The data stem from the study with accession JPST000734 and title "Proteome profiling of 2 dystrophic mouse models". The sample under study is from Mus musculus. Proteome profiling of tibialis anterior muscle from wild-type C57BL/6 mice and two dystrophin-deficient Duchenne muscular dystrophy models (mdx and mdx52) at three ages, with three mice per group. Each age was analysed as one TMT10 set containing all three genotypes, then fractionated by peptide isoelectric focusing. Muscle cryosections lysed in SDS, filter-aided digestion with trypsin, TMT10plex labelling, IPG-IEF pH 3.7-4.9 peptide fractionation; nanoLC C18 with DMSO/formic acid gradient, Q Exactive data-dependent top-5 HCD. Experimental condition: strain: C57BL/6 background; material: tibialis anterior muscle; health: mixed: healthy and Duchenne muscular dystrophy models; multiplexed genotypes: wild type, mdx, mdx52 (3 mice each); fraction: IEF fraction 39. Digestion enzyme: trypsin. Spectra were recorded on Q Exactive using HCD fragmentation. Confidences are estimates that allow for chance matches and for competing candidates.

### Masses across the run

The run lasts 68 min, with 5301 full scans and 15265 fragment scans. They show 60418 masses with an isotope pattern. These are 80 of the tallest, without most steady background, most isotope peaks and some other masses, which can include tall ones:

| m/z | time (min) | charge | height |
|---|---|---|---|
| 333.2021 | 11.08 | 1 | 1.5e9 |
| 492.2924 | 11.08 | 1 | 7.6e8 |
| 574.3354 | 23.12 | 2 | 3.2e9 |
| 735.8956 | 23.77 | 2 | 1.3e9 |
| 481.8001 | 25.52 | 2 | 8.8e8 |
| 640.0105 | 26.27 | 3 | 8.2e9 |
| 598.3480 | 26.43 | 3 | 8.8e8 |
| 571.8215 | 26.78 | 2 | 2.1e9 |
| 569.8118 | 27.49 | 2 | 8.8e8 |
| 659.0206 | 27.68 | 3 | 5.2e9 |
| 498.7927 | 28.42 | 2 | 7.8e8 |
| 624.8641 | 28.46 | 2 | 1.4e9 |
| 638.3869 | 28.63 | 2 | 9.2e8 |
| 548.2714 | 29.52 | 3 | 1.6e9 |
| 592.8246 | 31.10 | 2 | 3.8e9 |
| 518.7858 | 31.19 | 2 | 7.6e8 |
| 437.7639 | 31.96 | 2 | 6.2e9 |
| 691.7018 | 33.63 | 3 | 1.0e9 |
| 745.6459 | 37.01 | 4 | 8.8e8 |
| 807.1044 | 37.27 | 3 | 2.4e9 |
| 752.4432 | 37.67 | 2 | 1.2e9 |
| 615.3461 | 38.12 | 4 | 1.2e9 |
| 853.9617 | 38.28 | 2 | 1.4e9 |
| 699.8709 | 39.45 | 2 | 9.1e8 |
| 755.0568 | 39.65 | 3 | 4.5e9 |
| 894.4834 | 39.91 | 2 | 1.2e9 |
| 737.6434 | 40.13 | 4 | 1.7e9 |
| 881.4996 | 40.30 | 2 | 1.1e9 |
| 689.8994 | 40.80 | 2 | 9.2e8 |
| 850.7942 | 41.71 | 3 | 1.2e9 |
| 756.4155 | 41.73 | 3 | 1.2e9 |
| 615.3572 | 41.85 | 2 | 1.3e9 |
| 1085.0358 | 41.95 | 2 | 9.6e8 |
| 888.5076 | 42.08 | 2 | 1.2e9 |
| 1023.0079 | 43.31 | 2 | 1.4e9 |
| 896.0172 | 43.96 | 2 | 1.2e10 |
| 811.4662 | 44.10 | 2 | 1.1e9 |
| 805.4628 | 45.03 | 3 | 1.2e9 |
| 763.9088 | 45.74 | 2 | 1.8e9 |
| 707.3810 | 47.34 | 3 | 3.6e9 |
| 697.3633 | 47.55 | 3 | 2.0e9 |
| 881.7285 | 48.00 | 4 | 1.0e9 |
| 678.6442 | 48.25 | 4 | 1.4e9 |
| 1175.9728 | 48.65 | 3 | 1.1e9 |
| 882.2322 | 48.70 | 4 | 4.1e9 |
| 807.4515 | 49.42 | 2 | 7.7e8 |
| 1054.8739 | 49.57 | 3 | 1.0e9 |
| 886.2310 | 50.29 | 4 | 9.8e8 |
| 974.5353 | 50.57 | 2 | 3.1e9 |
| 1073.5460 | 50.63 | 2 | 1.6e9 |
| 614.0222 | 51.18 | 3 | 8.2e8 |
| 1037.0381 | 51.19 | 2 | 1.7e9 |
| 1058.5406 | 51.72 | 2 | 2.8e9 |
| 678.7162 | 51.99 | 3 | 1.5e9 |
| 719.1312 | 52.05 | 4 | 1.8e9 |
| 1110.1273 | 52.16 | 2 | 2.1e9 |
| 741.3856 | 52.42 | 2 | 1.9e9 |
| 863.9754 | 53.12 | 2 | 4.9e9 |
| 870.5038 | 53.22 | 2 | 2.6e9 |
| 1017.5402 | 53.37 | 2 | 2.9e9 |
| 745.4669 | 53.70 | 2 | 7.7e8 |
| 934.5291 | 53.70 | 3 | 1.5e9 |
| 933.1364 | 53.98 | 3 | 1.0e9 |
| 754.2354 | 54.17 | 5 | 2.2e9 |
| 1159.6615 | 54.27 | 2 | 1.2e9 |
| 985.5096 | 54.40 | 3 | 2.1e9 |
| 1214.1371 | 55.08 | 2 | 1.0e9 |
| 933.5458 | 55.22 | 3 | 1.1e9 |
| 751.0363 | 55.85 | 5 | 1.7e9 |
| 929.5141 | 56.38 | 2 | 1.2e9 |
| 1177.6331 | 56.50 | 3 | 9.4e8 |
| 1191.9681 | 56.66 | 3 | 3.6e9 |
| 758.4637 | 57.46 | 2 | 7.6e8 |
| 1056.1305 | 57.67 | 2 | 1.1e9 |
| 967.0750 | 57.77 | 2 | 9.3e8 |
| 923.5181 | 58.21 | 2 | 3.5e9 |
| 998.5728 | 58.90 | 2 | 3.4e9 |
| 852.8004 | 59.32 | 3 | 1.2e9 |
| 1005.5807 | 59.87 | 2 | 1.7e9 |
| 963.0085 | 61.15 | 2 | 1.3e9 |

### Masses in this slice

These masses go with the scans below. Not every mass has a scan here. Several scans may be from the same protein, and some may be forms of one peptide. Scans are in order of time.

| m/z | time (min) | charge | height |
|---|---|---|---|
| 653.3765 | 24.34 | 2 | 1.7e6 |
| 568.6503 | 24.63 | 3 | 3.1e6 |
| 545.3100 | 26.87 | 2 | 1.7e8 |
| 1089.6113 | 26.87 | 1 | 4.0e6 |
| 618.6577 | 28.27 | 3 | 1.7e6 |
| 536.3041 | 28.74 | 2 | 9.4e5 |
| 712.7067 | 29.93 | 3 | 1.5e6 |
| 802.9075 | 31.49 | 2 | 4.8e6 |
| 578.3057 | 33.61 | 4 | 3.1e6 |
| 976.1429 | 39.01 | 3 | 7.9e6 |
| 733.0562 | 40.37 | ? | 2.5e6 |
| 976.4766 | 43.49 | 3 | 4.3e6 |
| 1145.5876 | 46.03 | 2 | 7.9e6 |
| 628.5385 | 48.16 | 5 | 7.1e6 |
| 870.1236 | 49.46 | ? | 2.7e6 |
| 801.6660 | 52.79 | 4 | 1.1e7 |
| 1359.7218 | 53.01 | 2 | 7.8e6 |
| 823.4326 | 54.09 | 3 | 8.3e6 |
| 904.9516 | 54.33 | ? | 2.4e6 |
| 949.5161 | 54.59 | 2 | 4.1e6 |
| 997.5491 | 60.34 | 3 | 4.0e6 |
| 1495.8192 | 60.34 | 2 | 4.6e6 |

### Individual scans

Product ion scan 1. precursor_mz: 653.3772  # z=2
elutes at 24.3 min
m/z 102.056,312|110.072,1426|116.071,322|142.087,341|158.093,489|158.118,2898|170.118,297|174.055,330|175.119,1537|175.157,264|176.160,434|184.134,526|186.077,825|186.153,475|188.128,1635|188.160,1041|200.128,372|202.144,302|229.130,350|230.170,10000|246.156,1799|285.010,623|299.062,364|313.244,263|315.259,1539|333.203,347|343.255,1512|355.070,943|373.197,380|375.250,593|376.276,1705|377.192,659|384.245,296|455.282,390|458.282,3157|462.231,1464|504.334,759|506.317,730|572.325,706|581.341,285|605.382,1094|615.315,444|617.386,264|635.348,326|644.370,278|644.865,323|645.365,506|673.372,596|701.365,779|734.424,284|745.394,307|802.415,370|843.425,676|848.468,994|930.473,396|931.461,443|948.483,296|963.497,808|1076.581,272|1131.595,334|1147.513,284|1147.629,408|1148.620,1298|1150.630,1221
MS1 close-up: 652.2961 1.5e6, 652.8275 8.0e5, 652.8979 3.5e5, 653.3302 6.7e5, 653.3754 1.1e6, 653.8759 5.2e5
Putative IDs:
#1 [TMT6plex]-IDNETQK[TMT6plex] (confident, 99%)
Protein: Protein PML (Pml, Q60953)
Ion assignments: 376.28 is y1, 504.33 is y2, 605.38 is y3, 734.42 is y4, 848.47 is y5, 963.50 is y6, 343.26 is b1, 458.28 is b2, 572.33 is b3, 701.37 is b4, 802.42 is b5, 930.47 is b6, 315.26 is a1, 673.37 is a4, 644.37 is precursor-H2O(2+), 644.87 is precursor-NH3(2+), 102.06 is imm E, 230.17 is cleaved tag, 645.37 is precursor-NH3(2+) isotope

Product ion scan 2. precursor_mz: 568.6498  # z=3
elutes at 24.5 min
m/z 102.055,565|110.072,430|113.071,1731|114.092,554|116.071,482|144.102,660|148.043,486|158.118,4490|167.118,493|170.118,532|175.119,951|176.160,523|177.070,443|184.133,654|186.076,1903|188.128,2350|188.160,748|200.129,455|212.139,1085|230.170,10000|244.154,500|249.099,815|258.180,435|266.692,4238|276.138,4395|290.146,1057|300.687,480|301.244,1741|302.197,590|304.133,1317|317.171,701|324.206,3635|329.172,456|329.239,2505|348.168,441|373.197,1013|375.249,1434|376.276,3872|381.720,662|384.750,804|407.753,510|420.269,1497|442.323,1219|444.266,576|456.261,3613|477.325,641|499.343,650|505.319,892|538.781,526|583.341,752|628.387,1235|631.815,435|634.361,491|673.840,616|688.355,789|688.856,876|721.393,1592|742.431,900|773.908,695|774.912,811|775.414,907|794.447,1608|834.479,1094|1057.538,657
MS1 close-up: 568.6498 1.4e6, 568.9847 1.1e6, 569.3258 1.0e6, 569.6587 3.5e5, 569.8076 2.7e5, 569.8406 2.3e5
Putative IDs:
#1 [TMT6plex]-VIGENAEDDRK[TMT6plex] (confident, 99%)
Protein: Valine--tRNA ligase, mitochondrial (Vars2, Q3U2A8)
Ion assignments: 376.28 is y1, 266.69 is y2(2+), 324.21 is y3(2+), 381.72 is y4(2+), 538.78 is y7(2+), 631.82 is y9(2+), 688.36 is y10(2+), 329.24 is b1, 442.32 is b2, 499.34 is b3, 628.39 is b4, 742.43 is b5, 1057.54 is b8, 258.18 is y2-NH3(2+), 301.24 is a1, 102.06 is imm E, 230.17 is cleaved tag, 688.86 is y10(2+) isotope

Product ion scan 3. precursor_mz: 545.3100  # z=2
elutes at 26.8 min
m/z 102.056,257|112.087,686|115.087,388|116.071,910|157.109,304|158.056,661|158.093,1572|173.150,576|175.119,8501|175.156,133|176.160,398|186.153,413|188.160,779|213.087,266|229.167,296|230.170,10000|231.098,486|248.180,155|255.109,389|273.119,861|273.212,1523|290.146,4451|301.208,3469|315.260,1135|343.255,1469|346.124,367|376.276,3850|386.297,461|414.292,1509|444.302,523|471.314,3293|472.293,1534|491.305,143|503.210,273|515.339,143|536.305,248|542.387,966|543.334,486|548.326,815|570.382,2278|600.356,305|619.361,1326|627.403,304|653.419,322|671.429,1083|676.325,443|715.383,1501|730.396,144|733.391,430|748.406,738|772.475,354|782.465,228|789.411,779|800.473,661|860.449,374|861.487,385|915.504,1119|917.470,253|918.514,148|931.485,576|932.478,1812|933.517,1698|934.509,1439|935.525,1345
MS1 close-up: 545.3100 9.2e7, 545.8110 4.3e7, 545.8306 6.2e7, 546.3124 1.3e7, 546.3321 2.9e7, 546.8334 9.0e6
Putative IDs:
#1 [TMT6plex]-ALGVTEDR (confident, 99%)
Protein: Mitochondrial proton/calcium exchanger protein (Letm1, Q9Z2I0)
Ion assignments: 175.12 is y1, 290.15 is y2, 676.33 is y6, 789.41 is y7, 301.21 is b1, 414.29 is b2, 471.31 is b3, 570.38 is b4, 671.43 is b5, 800.47 is b6, 915.50 is b7, 157.11 is y1-H2O, 158.09 is y1-NH3, 273.12 is y2-NH3, 503.21 is y4-NH3, 653.42 is b5-H2O, 782.47 is b6-H2O, 273.21 is a1, 386.30 is a2, 542.39 is a4, 772.48 is a6, 536.31 is precursor-H2O(2+), 213.09 is TE-H2O internal, 231.10 is TE internal, 346.12 is TED internal, 102.06 is imm E, 112.09 is imm R-NH3, 230.17 is cleaved tag

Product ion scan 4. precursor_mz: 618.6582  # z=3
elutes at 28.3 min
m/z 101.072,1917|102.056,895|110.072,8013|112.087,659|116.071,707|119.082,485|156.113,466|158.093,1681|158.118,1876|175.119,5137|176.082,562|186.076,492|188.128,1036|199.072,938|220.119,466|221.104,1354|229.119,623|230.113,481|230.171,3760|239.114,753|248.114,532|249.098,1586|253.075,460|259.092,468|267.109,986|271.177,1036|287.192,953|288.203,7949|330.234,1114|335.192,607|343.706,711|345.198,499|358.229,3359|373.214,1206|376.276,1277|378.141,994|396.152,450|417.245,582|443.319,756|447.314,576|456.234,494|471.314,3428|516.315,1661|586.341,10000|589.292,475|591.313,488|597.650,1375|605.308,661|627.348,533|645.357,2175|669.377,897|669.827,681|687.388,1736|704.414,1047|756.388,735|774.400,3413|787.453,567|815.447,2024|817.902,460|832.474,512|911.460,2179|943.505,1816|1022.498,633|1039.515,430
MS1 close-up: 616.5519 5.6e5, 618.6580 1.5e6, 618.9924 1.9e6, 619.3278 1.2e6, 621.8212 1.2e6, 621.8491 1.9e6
Putative IDs:
#1 [TMT6plex]-GAIDTQQHEEVELR (confident, 99%)
Protein: Ankyrin-1 (Ank1, Q02357)
Ion assignments: 175.12 is y1, 288.20 is y2, 417.25 is y3, 516.32 is y4, 645.36 is y5, 774.40 is y6, 911.46 is y7, 456.23 is y7(2+), 1039.52 is y8, 287.19 is b1, 358.23 is b2, 471.31 is b3, 586.34 is b4, 687.39 is b5, 815.45 is b6, 943.51 is b7, 605.31 is b9(2+), 669.83 is b10(2+), 158.09 is y1-NH3, 271.18 is y2-NH3, 627.35 is y5-H2O, 756.39 is y6-H2O, 1022.50 is y8-NH3, 669.38 is b5-H2O, 330.23 is a2, 443.32 is a3, 787.45 is a6, 229.12 is ID internal, 230.11 is TQ internal, 239.11 is HE-CO internal, 249.10 is HE-H2O internal, 259.09 is EE internal, 267.11 is HE internal, 378.14 is HEE-H2O internal, 396.15 is HEE internal, 101.07 is imm Q, 102.06 is imm E, 110.07 is imm H, 112.09 is imm R-NH3, 230.17 is cleaved tag

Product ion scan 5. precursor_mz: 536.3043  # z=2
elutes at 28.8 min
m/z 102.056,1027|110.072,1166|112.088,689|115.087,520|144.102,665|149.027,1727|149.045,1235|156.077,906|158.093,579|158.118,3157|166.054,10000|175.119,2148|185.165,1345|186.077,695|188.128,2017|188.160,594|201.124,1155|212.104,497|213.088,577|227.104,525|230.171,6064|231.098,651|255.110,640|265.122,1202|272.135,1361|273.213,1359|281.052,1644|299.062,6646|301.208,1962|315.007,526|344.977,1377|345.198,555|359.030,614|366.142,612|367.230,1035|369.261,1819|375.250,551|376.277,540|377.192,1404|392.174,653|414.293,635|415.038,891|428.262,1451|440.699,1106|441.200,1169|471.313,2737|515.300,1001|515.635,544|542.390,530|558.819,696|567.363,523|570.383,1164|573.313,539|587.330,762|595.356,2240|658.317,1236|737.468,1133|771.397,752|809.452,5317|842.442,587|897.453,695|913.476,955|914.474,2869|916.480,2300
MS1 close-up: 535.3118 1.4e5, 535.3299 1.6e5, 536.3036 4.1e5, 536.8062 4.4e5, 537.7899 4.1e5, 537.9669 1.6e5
Compared with scan 3, the neutral mass is about 18.01 Da lighter. Shared peaks include that scan's b1, b2, b3, b4 and y1. Shifted by that mass: that scan's y2 to 272.14, y6 to 658.32, y7 to 771.40.
Putative IDs:
#1 [TMT6plex]-ALGVTED[Dehydrated]R (fairly confident, 90%)
Protein: Mitochondrial proton/calcium exchanger protein (Letm1, Q9Z2I0)
Ion assignments: 175.12 is y1, 272.14 is y2, 658.32 is y6, 771.40 is y7, 301.21 is b1, 414.29 is b2, 471.31 is b3, 570.38 is b4, 158.09 is y1-NH3, 255.11 is y2-NH3, 273.21 is a1, 542.39 is a4, 102.06 is imm E, 112.09 is imm R-NH3, 230.17 is cleaved tag

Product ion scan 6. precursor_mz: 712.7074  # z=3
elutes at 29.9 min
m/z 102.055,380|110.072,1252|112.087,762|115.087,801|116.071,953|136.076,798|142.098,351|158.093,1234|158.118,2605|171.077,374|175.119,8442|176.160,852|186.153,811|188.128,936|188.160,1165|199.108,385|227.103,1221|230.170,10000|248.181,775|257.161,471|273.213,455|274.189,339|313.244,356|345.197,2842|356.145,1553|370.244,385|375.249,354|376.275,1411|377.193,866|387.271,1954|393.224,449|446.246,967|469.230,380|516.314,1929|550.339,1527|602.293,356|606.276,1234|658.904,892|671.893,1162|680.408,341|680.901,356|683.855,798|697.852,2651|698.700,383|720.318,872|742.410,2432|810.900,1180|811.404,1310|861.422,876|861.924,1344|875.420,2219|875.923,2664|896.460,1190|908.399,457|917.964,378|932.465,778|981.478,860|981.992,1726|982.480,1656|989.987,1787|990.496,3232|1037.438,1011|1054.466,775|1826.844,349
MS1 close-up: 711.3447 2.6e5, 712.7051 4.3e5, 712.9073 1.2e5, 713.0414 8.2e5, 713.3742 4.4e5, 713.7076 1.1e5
Putative IDs:
#1 [TMT6plex]-N[Deamidated]TC[Carbamidomethyl]NSTEK[TMT6plex]PEELVR (confident, 99%)
Protein: CapZ-interacting protein (Rcsd1, Q3UZA1)
Ion assignments: 175.12 is y1, 274.19 is y2, 387.27 is y3, 516.31 is y4, 742.41 is y6, 550.34 is y7(2+), 896.46 is y13(2+), 345.20 is b1, 446.25 is b2, 606.28 is b3, 720.32 is b4, 908.40 is b6, 1037.44 is b7, 697.85 is b8(2+), 810.90 is b10(2+), 875.42 is b11(2+), 158.09 is y1-NH3, 257.16 is y2-NH3, 370.24 is y3-NH3, 356.15 is PEE internal, 469.23 is PEEL internal, 102.06 is imm E, 112.09 is imm R-NH3, 230.17 is cleaved tag, 811.40 is b10(2+) isotope, 875.92 is b11(2+) isotope

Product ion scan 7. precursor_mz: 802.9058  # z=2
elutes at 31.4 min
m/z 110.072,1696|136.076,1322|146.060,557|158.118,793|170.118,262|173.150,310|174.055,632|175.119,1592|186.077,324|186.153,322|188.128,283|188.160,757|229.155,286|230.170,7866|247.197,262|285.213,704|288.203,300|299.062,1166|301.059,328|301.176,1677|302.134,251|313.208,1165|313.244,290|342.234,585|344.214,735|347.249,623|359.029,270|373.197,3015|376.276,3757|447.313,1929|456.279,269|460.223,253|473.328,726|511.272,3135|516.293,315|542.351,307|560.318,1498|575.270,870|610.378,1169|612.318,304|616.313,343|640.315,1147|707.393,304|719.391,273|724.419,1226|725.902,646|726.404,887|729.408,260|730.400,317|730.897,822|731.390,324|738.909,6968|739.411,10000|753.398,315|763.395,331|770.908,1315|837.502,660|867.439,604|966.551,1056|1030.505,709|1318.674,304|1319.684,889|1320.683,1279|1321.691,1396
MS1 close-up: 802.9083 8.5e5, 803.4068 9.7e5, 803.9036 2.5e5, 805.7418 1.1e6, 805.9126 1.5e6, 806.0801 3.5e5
Putative IDs:
#1 [TMT6plex]-M[Oxidation]M[Oxidation]DEINYAK[TMT6plex] (confident, 99%)
Protein: Stromal interaction molecule 2 (Stim2, P83093)
Ion assignments: 376.28 is y1, 447.31 is y2, 610.38 is y3, 724.42 is y4, 837.50 is y5, 966.55 is y6, 707.39 is y4-NH3, 575.27 is b3-CH4SO, 770.91 is precursor-CH4SO(2+), 136.08 is imm Y, 230.17 is cleaved tag

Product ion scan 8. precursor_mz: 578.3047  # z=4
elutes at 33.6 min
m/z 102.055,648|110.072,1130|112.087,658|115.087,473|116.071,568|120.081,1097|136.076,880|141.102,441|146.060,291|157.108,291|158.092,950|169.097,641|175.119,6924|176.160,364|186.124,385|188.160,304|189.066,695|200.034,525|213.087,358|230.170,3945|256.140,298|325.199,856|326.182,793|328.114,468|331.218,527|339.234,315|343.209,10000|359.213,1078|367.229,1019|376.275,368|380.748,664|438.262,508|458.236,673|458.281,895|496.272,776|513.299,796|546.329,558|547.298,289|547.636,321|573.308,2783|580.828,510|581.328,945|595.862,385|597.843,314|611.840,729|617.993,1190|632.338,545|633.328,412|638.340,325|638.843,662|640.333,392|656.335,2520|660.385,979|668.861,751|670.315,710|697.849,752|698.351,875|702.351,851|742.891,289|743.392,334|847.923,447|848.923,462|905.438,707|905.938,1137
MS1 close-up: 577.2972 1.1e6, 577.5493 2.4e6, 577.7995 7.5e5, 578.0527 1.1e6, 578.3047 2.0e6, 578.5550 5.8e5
Putative IDs:
#1 [TMT6plex]-EVDEYK[TMT6plex]NFRPDDPAR picked at isotope +1 (confident, 99%)
Protein: Dynamin-1 (Dnm1, P39053)
Ion assignments: 175.12 is y1, 343.21 is y3, 458.24 is y4, 670.32 is y6, 359.21 is b1, 458.28 is b2, 573.31 is b3, 702.35 is b4, 611.84 is b6(2+), 668.86 is b7(2+), 547.30 is b9(3+), 617.99 is b11(3+), 656.34 is b12(3+), 157.11 is y1-H2O, 158.09 is y1-NH3, 325.20 is y3-H2O, 326.18 is y3-NH3, 331.22 is a1, 141.10 is PA-CO internal, 169.10 is PA internal, 213.09 is PD internal, 328.11 is PDD internal, 102.06 is imm E, 112.09 is imm R-NH3, 120.08 is imm F, 136.08 is imm Y, 230.17 is cleaved tag, 547.64 is b9(3+) isotope

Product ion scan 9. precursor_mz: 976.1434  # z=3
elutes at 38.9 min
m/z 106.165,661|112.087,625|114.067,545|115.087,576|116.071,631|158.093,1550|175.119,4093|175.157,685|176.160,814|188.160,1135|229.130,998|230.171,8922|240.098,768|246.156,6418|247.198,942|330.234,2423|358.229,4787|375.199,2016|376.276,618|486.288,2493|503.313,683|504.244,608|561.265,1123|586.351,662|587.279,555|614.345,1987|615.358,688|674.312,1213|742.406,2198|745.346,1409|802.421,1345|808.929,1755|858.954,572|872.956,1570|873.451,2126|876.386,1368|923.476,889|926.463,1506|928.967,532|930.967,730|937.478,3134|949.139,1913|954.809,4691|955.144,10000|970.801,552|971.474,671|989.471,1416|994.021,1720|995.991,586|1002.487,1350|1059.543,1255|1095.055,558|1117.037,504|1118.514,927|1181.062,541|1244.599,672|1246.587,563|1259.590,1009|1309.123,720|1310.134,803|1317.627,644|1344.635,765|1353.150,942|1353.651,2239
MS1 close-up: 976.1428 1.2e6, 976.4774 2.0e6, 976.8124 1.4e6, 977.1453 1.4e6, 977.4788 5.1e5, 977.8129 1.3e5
Putative IDs:
#1 [TMT6plex]-QQQQMEQEK[TMT6plex]QELMASM[Oxidation]EEAR (leaning, 80%)
#2 [TMT6plex]-QQQQMEQEK[TMT6plex]QELM[Oxidation]ASMEEAR (doubtful, 20%)
Protein: Plectin (Plec, Q9QXS1)
Ion assignments for the first candidate: 175.12 is y1, 246.16 is y2, 375.20 is y3, 504.24 is y4, 358.23 is b1, 486.29 is b2, 614.35 is b3, 742.41 is b4, 873.45 is b5, 1002.49 is b6, 1259.59 is b8, 808.93 is b9(2+), 872.96 is b10(2+), 937.48 is b11(2+), 994.02 is b12(2+), 1059.54 is b13(2+), 1095.06 is b14(2+), 158.09 is y1-NH3, 229.13 is y2-NH3, 587.28 is y5-CH4SO, 674.31 is y6-CH4SO, 745.35 is y7-CH4SO, 876.39 is y8-CH4SO, 989.47 is y9-CH4SO, 1118.51 is y10-CH4SO, 928.97 is b11-NH3(2+), 330.23 is a1, 586.35 is a3, 954.81 is precursor-CH4SO(3+), 112.09 is imm R-NH3, 230.17 is cleaved tag, 955.14 is precursor-CH4SO(3+) isotope

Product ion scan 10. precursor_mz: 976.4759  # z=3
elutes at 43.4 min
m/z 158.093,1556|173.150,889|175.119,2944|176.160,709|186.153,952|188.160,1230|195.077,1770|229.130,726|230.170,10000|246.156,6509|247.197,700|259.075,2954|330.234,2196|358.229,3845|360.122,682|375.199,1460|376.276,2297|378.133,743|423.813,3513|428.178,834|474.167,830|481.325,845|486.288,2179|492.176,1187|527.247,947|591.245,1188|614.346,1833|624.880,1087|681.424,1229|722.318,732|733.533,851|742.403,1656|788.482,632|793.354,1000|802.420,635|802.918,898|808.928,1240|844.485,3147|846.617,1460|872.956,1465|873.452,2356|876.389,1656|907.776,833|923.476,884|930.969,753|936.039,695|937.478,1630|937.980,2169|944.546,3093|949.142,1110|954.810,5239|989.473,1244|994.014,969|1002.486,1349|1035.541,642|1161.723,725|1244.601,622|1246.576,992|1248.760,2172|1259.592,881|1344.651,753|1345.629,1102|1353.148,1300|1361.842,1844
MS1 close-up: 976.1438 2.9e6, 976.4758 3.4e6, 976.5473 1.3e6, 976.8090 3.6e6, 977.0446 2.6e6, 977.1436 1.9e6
Putative IDs:
#1 [TMT6plex]-QQQQMEQEK[TMT6plex]QELM[Oxidation]ASMEEAR picked at isotope +1 (confident, 99%)
Protein: Plectin (Plec, Q9QXS1)
Ion assignments: 175.12 is y1, 246.16 is y2, 375.20 is y3, 722.32 is y6, 793.35 is y7, 358.23 is b1, 486.29 is b2, 614.35 is b3, 742.40 is b4, 873.45 is b5, 1002.49 is b6, 1259.59 is b8, 808.93 is b9(2+), 872.96 is b10(2+), 937.48 is b11(2+), 994.01 is b12(2+), 158.09 is y1-NH3, 229.13 is y2-NH3, 876.39 is y8-CH4SO, 989.47 is y9-CH4SO, 1246.58 is y11-CH4SO, 330.23 is a1, 954.81 is precursor-CH4SO(3+), 230.17 is cleaved tag, 937.98 is b11(2+) isotope

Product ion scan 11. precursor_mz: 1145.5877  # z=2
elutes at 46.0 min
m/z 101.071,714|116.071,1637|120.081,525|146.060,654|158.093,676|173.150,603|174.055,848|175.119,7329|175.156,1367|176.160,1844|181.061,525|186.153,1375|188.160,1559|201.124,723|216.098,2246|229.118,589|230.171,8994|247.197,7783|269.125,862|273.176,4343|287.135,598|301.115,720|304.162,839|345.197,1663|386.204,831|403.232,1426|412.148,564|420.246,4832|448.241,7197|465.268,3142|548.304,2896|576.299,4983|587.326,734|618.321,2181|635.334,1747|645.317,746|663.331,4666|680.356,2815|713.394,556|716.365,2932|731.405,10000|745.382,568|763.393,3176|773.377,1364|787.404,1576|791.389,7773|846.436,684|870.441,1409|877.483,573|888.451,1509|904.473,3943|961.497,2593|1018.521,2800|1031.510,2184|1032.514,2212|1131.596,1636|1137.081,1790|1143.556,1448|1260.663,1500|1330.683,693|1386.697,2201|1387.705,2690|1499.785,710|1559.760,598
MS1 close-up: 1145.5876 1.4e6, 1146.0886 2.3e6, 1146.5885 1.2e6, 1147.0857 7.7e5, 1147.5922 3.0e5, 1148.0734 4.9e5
Putative IDs:
#1 [TMT6plex]-W[Dioxidation]QSQLGGLQGQDLSQVER (fairly confident, 90%)
Protein: Laminin subunit alpha-5 (Lama5, Q61001)
Ion assignments: 175.12 is y1, 304.16 is y2, 403.23 is y3, 618.32 is y5, 731.41 is y6, 846.44 is y7, 1031.51 is y9, 1386.70 is y13, 1499.79 is y14, 448.24 is b1, 576.30 is b2, 663.33 is b3, 791.39 is b4, 904.47 is b5, 961.50 is b6, 1018.52 is b7, 1131.60 is b8, 1559.76 is b12, 158.09 is y1-NH3, 287.14 is y2-NH3, 386.20 is y3-NH3, 713.39 is y6-H2O, 645.32 is b3-H2O, 773.38 is b4-H2O, 420.25 is a1, 548.30 is a2, 635.33 is a3, 763.39 is a4, 1137.08 is precursor-NH3(2+), 201.12 is LS internal, 216.10 is QS internal, 229.12 is DL internal, 301.12 is GQD internal, 101.07 is imm Q, 230.17 is cleaved tag, 1032.51 is y9 isotope, 1387.71 is y13 isotope

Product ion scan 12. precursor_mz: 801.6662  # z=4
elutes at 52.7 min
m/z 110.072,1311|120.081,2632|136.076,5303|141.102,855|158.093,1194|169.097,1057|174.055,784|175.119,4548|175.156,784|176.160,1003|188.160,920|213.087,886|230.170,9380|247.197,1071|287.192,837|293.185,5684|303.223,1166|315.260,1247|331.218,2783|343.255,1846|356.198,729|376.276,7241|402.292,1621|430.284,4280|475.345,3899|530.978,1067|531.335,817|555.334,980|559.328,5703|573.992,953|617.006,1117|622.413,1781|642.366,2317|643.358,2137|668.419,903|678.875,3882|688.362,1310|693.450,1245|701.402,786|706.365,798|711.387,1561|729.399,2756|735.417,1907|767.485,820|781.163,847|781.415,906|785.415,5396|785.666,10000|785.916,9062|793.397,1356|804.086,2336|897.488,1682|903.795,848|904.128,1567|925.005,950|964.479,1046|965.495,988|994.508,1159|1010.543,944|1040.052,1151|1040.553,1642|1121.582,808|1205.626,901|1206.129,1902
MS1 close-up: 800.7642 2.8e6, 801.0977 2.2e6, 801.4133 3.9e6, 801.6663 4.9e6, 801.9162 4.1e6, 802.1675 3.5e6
Putative IDs:
#1 [TMT6plex]-TVEM[Oxidation]SPAYTEEELK[TMT6plex]RFEEELAAR picked at isotope +1 (confident, 99%)
Protein: Nucleobindin-1 (Nucb1, Q02819)
Ion assignments: 175.12 is y1, 688.36 is y6, 964.48 is y8, 530.98 is y11(3+), 573.99 is y12(3+), 925.01 is y13(2+), 617.01 is y13(3+), 1040.05 is y15(2+), 1121.58 is y16(2+), 1205.63 is y18(2+), 804.09 is y18(3+), 331.22 is b1, 430.28 is b2, 559.33 is b3, 706.37 is b4, 793.40 is b5, 158.09 is y1-NH3, 642.37 is b4-CH4SO, 729.40 is b5-CH4SO, 897.49 is b7-CH4SO, 303.22 is a1, 402.29 is a2, 531.34 is a3, 785.42 is precursor-CH4SO(4+), 120.08 is imm F, 136.08 is imm Y, 230.17 is cleaved tag, 785.67 is precursor-CH4SO(4+) isotope, 785.92 is precursor-CH4SO(4+) 2nd isotope, 1040.55 is y15(2+) isotope, 1206.13 is y18(2+) isotope

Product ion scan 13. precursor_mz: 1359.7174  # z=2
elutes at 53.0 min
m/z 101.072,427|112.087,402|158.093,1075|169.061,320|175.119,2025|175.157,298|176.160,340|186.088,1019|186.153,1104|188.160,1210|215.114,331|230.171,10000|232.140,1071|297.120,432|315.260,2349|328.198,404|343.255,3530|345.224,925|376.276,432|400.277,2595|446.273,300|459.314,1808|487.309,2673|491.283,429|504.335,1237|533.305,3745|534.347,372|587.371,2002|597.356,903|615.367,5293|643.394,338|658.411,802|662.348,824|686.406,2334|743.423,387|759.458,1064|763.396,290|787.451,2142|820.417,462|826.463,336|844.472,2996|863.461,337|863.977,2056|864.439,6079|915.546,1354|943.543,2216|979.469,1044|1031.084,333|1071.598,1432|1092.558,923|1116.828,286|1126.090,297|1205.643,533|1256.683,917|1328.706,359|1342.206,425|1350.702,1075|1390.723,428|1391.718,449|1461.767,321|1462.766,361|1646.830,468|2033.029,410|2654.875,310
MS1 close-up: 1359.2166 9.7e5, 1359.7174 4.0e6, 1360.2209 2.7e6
Putative IDs:
#1 [TMT6plex]-LGSQATGVQGQAGQLLDTTESTLGR picked at isotope +1 (confident, 99%)
Protein: Laminin subunit alpha-5 (Lama5, Q61001)
Ion assignments: 175.12 is y1, 232.14 is y2, 345.22 is y3, 446.27 is y4, 533.31 is y5, 662.35 is y6, 763.40 is y7, 864.44 is y8, 979.47 is y9, 1092.56 is y10, 1205.64 is y11, 1390.72 is y13, 1461.77 is y14, 1646.83 is y16, 343.26 is b1, 400.28 is b2, 487.31 is b3, 615.37 is b4, 686.41 is b5, 787.45 is b6, 844.47 is b7, 943.54 is b8, 1071.60 is b9, 1256.68 is b11, 158.09 is y1-NH3, 215.11 is y2-NH3, 328.20 is y3-NH3, 597.36 is b4-H2O, 826.46 is b7-H2O, 315.26 is a1, 459.31 is a3, 587.37 is a4, 658.41 is a5, 759.46 is a6, 915.55 is a8, 1350.70 is precursor-NH3(2+), 186.09 is QG internal, 101.07 is imm Q, 112.09 is imm R-NH3, 230.17 is cleaved tag, 1391.72 is y13 isotope, 1462.77 is y14 isotope

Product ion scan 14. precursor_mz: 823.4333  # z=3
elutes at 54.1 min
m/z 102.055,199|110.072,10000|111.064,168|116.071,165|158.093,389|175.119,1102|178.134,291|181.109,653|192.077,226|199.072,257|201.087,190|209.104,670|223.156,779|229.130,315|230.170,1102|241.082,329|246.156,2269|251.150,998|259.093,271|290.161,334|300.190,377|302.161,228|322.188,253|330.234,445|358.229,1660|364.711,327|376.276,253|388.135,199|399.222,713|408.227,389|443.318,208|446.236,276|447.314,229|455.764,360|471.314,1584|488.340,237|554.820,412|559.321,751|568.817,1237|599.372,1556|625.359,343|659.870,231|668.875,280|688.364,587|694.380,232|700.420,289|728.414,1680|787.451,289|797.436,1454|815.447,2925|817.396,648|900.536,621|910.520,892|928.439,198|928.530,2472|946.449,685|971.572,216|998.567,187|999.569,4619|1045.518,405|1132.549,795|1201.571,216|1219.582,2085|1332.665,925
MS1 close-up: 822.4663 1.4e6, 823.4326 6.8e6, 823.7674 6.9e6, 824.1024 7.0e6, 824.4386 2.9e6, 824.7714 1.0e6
Putative IDs:
#1 [TMT6plex]-QLQESLAHLSSVEEELAEAR (confident, 99%)
Protein: FYVE and coiled-coil domain-containing protein 1 (Fyco1, Q8VDC1)
Ion assignments: 175.12 is y1, 246.16 is y2, 446.24 is y4, 559.32 is y5, 688.36 is y6, 946.45 is y8, 1045.52 is y9, 1132.55 is y10, 1219.58 is y11, 1332.67 is y12, 358.23 is b1, 471.31 is b2, 599.37 is b3, 728.41 is b4, 815.45 is b5, 928.53 is b6, 999.57 is b7, 568.82 is b8(2+), 625.36 is b9(2+), 668.88 is b10(2+), 158.09 is y1-NH3, 229.13 is y2-NH3, 928.44 is y8-H2O, 1201.57 is y11-H2O, 797.44 is b5-H2O, 910.52 is b6-H2O, 659.87 is b10-H2O(2+), 330.23 is a1, 443.32 is a2, 700.42 is a4, 787.45 is a5, 900.54 is a6, 971.57 is a7, 181.11 is AH-CO internal, 201.09 is AE internal, 209.10 is AH internal, 223.16 is HL-CO internal, 241.08 is EE-H2O internal, 251.15 is HL internal, 259.09 is EE internal, 322.19 is LAH internal, 388.14 is EEE internal, 102.06 is imm E, 110.07 is imm H, 230.17 is cleaved tag

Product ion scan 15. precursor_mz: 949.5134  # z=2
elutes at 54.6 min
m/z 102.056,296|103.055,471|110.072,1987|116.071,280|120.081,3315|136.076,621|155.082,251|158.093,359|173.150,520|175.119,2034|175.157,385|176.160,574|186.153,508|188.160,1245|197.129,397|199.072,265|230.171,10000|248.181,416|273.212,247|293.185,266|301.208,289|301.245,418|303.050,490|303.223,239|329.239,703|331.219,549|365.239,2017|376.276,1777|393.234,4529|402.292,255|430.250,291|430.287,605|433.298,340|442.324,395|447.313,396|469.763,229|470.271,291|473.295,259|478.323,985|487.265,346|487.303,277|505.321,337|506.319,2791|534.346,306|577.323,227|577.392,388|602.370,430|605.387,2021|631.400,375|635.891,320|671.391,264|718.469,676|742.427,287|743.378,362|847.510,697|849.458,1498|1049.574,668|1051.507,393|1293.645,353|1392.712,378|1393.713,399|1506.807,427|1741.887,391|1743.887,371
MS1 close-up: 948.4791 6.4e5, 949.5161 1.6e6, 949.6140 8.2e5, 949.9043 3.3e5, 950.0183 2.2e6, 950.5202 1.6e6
Putative IDs:
#1 [TMT6plex]-YIVLESDFTNNVVR (confident, 99%)
Protein: Lysyl oxidase homolog 1 (Loxl1, P97873)
Ion assignments: 175.12 is y1, 487.30 is y4, 849.46 is y7, 1293.65 is y11, 1392.71 is y12, 393.23 is b1, 506.32 is b2, 605.39 is b3, 718.47 is b4, 847.51 is b5, 1049.57 is b7, 158.09 is y1-NH3, 470.27 is y4-NH3, 1393.71 is b10-H2O, 365.24 is a1, 478.32 is a2, 577.39 is a3, 102.06 is imm E, 120.08 is imm F, 136.08 is imm Y, 230.17 is cleaved tag

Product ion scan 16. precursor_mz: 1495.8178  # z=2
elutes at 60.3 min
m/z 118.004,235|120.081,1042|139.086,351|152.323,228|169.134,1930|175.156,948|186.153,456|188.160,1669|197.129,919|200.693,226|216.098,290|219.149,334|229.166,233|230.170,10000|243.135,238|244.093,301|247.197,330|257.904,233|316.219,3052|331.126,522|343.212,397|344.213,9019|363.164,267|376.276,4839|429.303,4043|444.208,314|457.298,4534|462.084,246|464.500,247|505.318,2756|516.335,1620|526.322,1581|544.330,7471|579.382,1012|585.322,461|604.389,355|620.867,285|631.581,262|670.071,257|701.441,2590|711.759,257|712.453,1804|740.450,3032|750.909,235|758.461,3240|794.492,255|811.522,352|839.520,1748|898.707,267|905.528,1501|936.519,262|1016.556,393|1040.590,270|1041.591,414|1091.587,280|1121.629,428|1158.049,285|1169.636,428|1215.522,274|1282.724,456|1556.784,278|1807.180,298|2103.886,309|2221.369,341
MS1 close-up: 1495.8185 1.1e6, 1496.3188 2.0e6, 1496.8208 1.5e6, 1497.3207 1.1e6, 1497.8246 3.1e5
Putative IDs:
#1 [TMT6plex]-NLSPVVSNELLEQAFSQFGPVEK[TMT6plex] (confident, 99%)
Protein: Paraspeckle component 1 (Pspc1, Q8R326)
Ion assignments: 376.28 is y1, 505.32 is y2, 604.39 is y3, 701.44 is y4, 758.46 is y5, 905.53 is y6, 344.21 is b1, 457.30 is b2, 544.33 is b3, 740.45 is b5, 839.52 is b6, 1040.59 is b8, 1169.64 is b9, 1282.72 is b10, 1016.56 is y7-NH3, 526.32 is b3-H2O, 316.22 is a1, 429.30 is a2, 516.34 is a3, 712.45 is a5, 811.52 is a6, 169.13 is PV-CO internal, 197.13 is PV internal, 216.10 is SQ internal, 243.14 is EL internal, 244.09 is NE internal, 331.13 is SNE internal, 363.16 is FSQ internal, 444.21 is SNEL internal, 120.08 is imm F, 230.17 is cleaved tag

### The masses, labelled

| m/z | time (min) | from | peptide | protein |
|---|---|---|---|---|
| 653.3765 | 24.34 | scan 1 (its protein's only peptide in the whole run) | [TMT6plex]-IDNETQK[TMT6plex] | Pml (rests on one peptide) |
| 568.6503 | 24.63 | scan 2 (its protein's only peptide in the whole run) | [TMT6plex]-VIGENAEDDRK[TMT6plex] | Vars2 (rests on one peptide) |
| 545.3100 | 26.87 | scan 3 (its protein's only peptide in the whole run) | [TMT6plex]-ALGVTEDR | Letm1 (rests on one peptide) |
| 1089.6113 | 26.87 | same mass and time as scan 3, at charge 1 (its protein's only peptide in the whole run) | [TMT6plex]-ALGVTEDR | Letm1 (rests on one peptide) |
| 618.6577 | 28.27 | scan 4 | [TMT6plex]-GAIDTQQHEEVELR | Ank1 |
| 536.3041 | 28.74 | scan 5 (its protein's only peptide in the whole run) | [TMT6plex]-ALGVTED[Dehydrated]R | Letm1 (rests on one peptide) |
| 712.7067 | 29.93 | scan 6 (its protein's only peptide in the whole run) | [TMT6plex]-N[Deamidated]TC[Carbamidomethyl]NSTEK[TMT6plex]PEELVR | Rcsd1 (rests on one peptide) |
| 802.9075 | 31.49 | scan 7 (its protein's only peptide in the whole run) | [TMT6plex]-M[Oxidation]M[Oxidation]DEINYAK[TMT6plex] | Stim2 (rests on one peptide) |
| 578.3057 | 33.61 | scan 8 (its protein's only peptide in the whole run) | [TMT6plex]-EVDEYK[TMT6plex]NFRPDDPAR picked at isotope +1 | Dnm1 (rests on one peptide) |
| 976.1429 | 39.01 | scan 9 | [TMT6plex]-QQQQMEQEK[TMT6plex]QELMASM[Oxidation]EEAR (site uncertain) | Plec |
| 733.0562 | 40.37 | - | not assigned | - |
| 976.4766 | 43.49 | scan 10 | [TMT6plex]-QQQQMEQEK[TMT6plex]QELM[Oxidation]ASMEEAR picked at isotope +1 | Plec |
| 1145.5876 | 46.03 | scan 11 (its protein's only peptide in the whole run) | [TMT6plex]-W[Dioxidation]QSQLGGLQGQDLSQVER | Lama5 (rests on one peptide) |
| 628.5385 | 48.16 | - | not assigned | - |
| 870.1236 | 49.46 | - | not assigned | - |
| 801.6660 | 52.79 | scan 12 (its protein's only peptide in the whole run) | [TMT6plex]-TVEM[Oxidation]SPAYTEEELK[TMT6plex]RFEEELAAR picked at isotope +1 | Nucb1 (rests on one peptide) |
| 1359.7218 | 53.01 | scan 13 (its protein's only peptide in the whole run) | [TMT6plex]-LGSQATGVQGQAGQLLDTTESTLGR picked at isotope +1 | Lama5 (rests on one peptide) |
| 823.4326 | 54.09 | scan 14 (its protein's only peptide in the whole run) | [TMT6plex]-QLQESLAHLSSVEEELAEAR | Fyco1 (rests on one peptide) |
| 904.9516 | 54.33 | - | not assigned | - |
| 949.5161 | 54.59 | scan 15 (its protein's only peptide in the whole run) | [TMT6plex]-YIVLESDFTNNVVR | Loxl1 (rests on one peptide) |
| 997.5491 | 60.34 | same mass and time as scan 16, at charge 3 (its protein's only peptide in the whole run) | [TMT6plex]-NLSPVVSNELLEQAFSQFGPVEK[TMT6plex] | Pspc1 (rests on one peptide) |
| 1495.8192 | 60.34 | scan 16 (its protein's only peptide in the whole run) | [TMT6plex]-NLSPVVSNELLEQAFSQFGPVEK[TMT6plex] | Pspc1 (rests on one peptide) |

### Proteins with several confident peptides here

- Scans 11 and 13: 2 peptides of Laminin subunit alpha-5 (Lama5, Q61001). These scans cover residues 2252-2276 and 2662-2679 of its 3718 residues.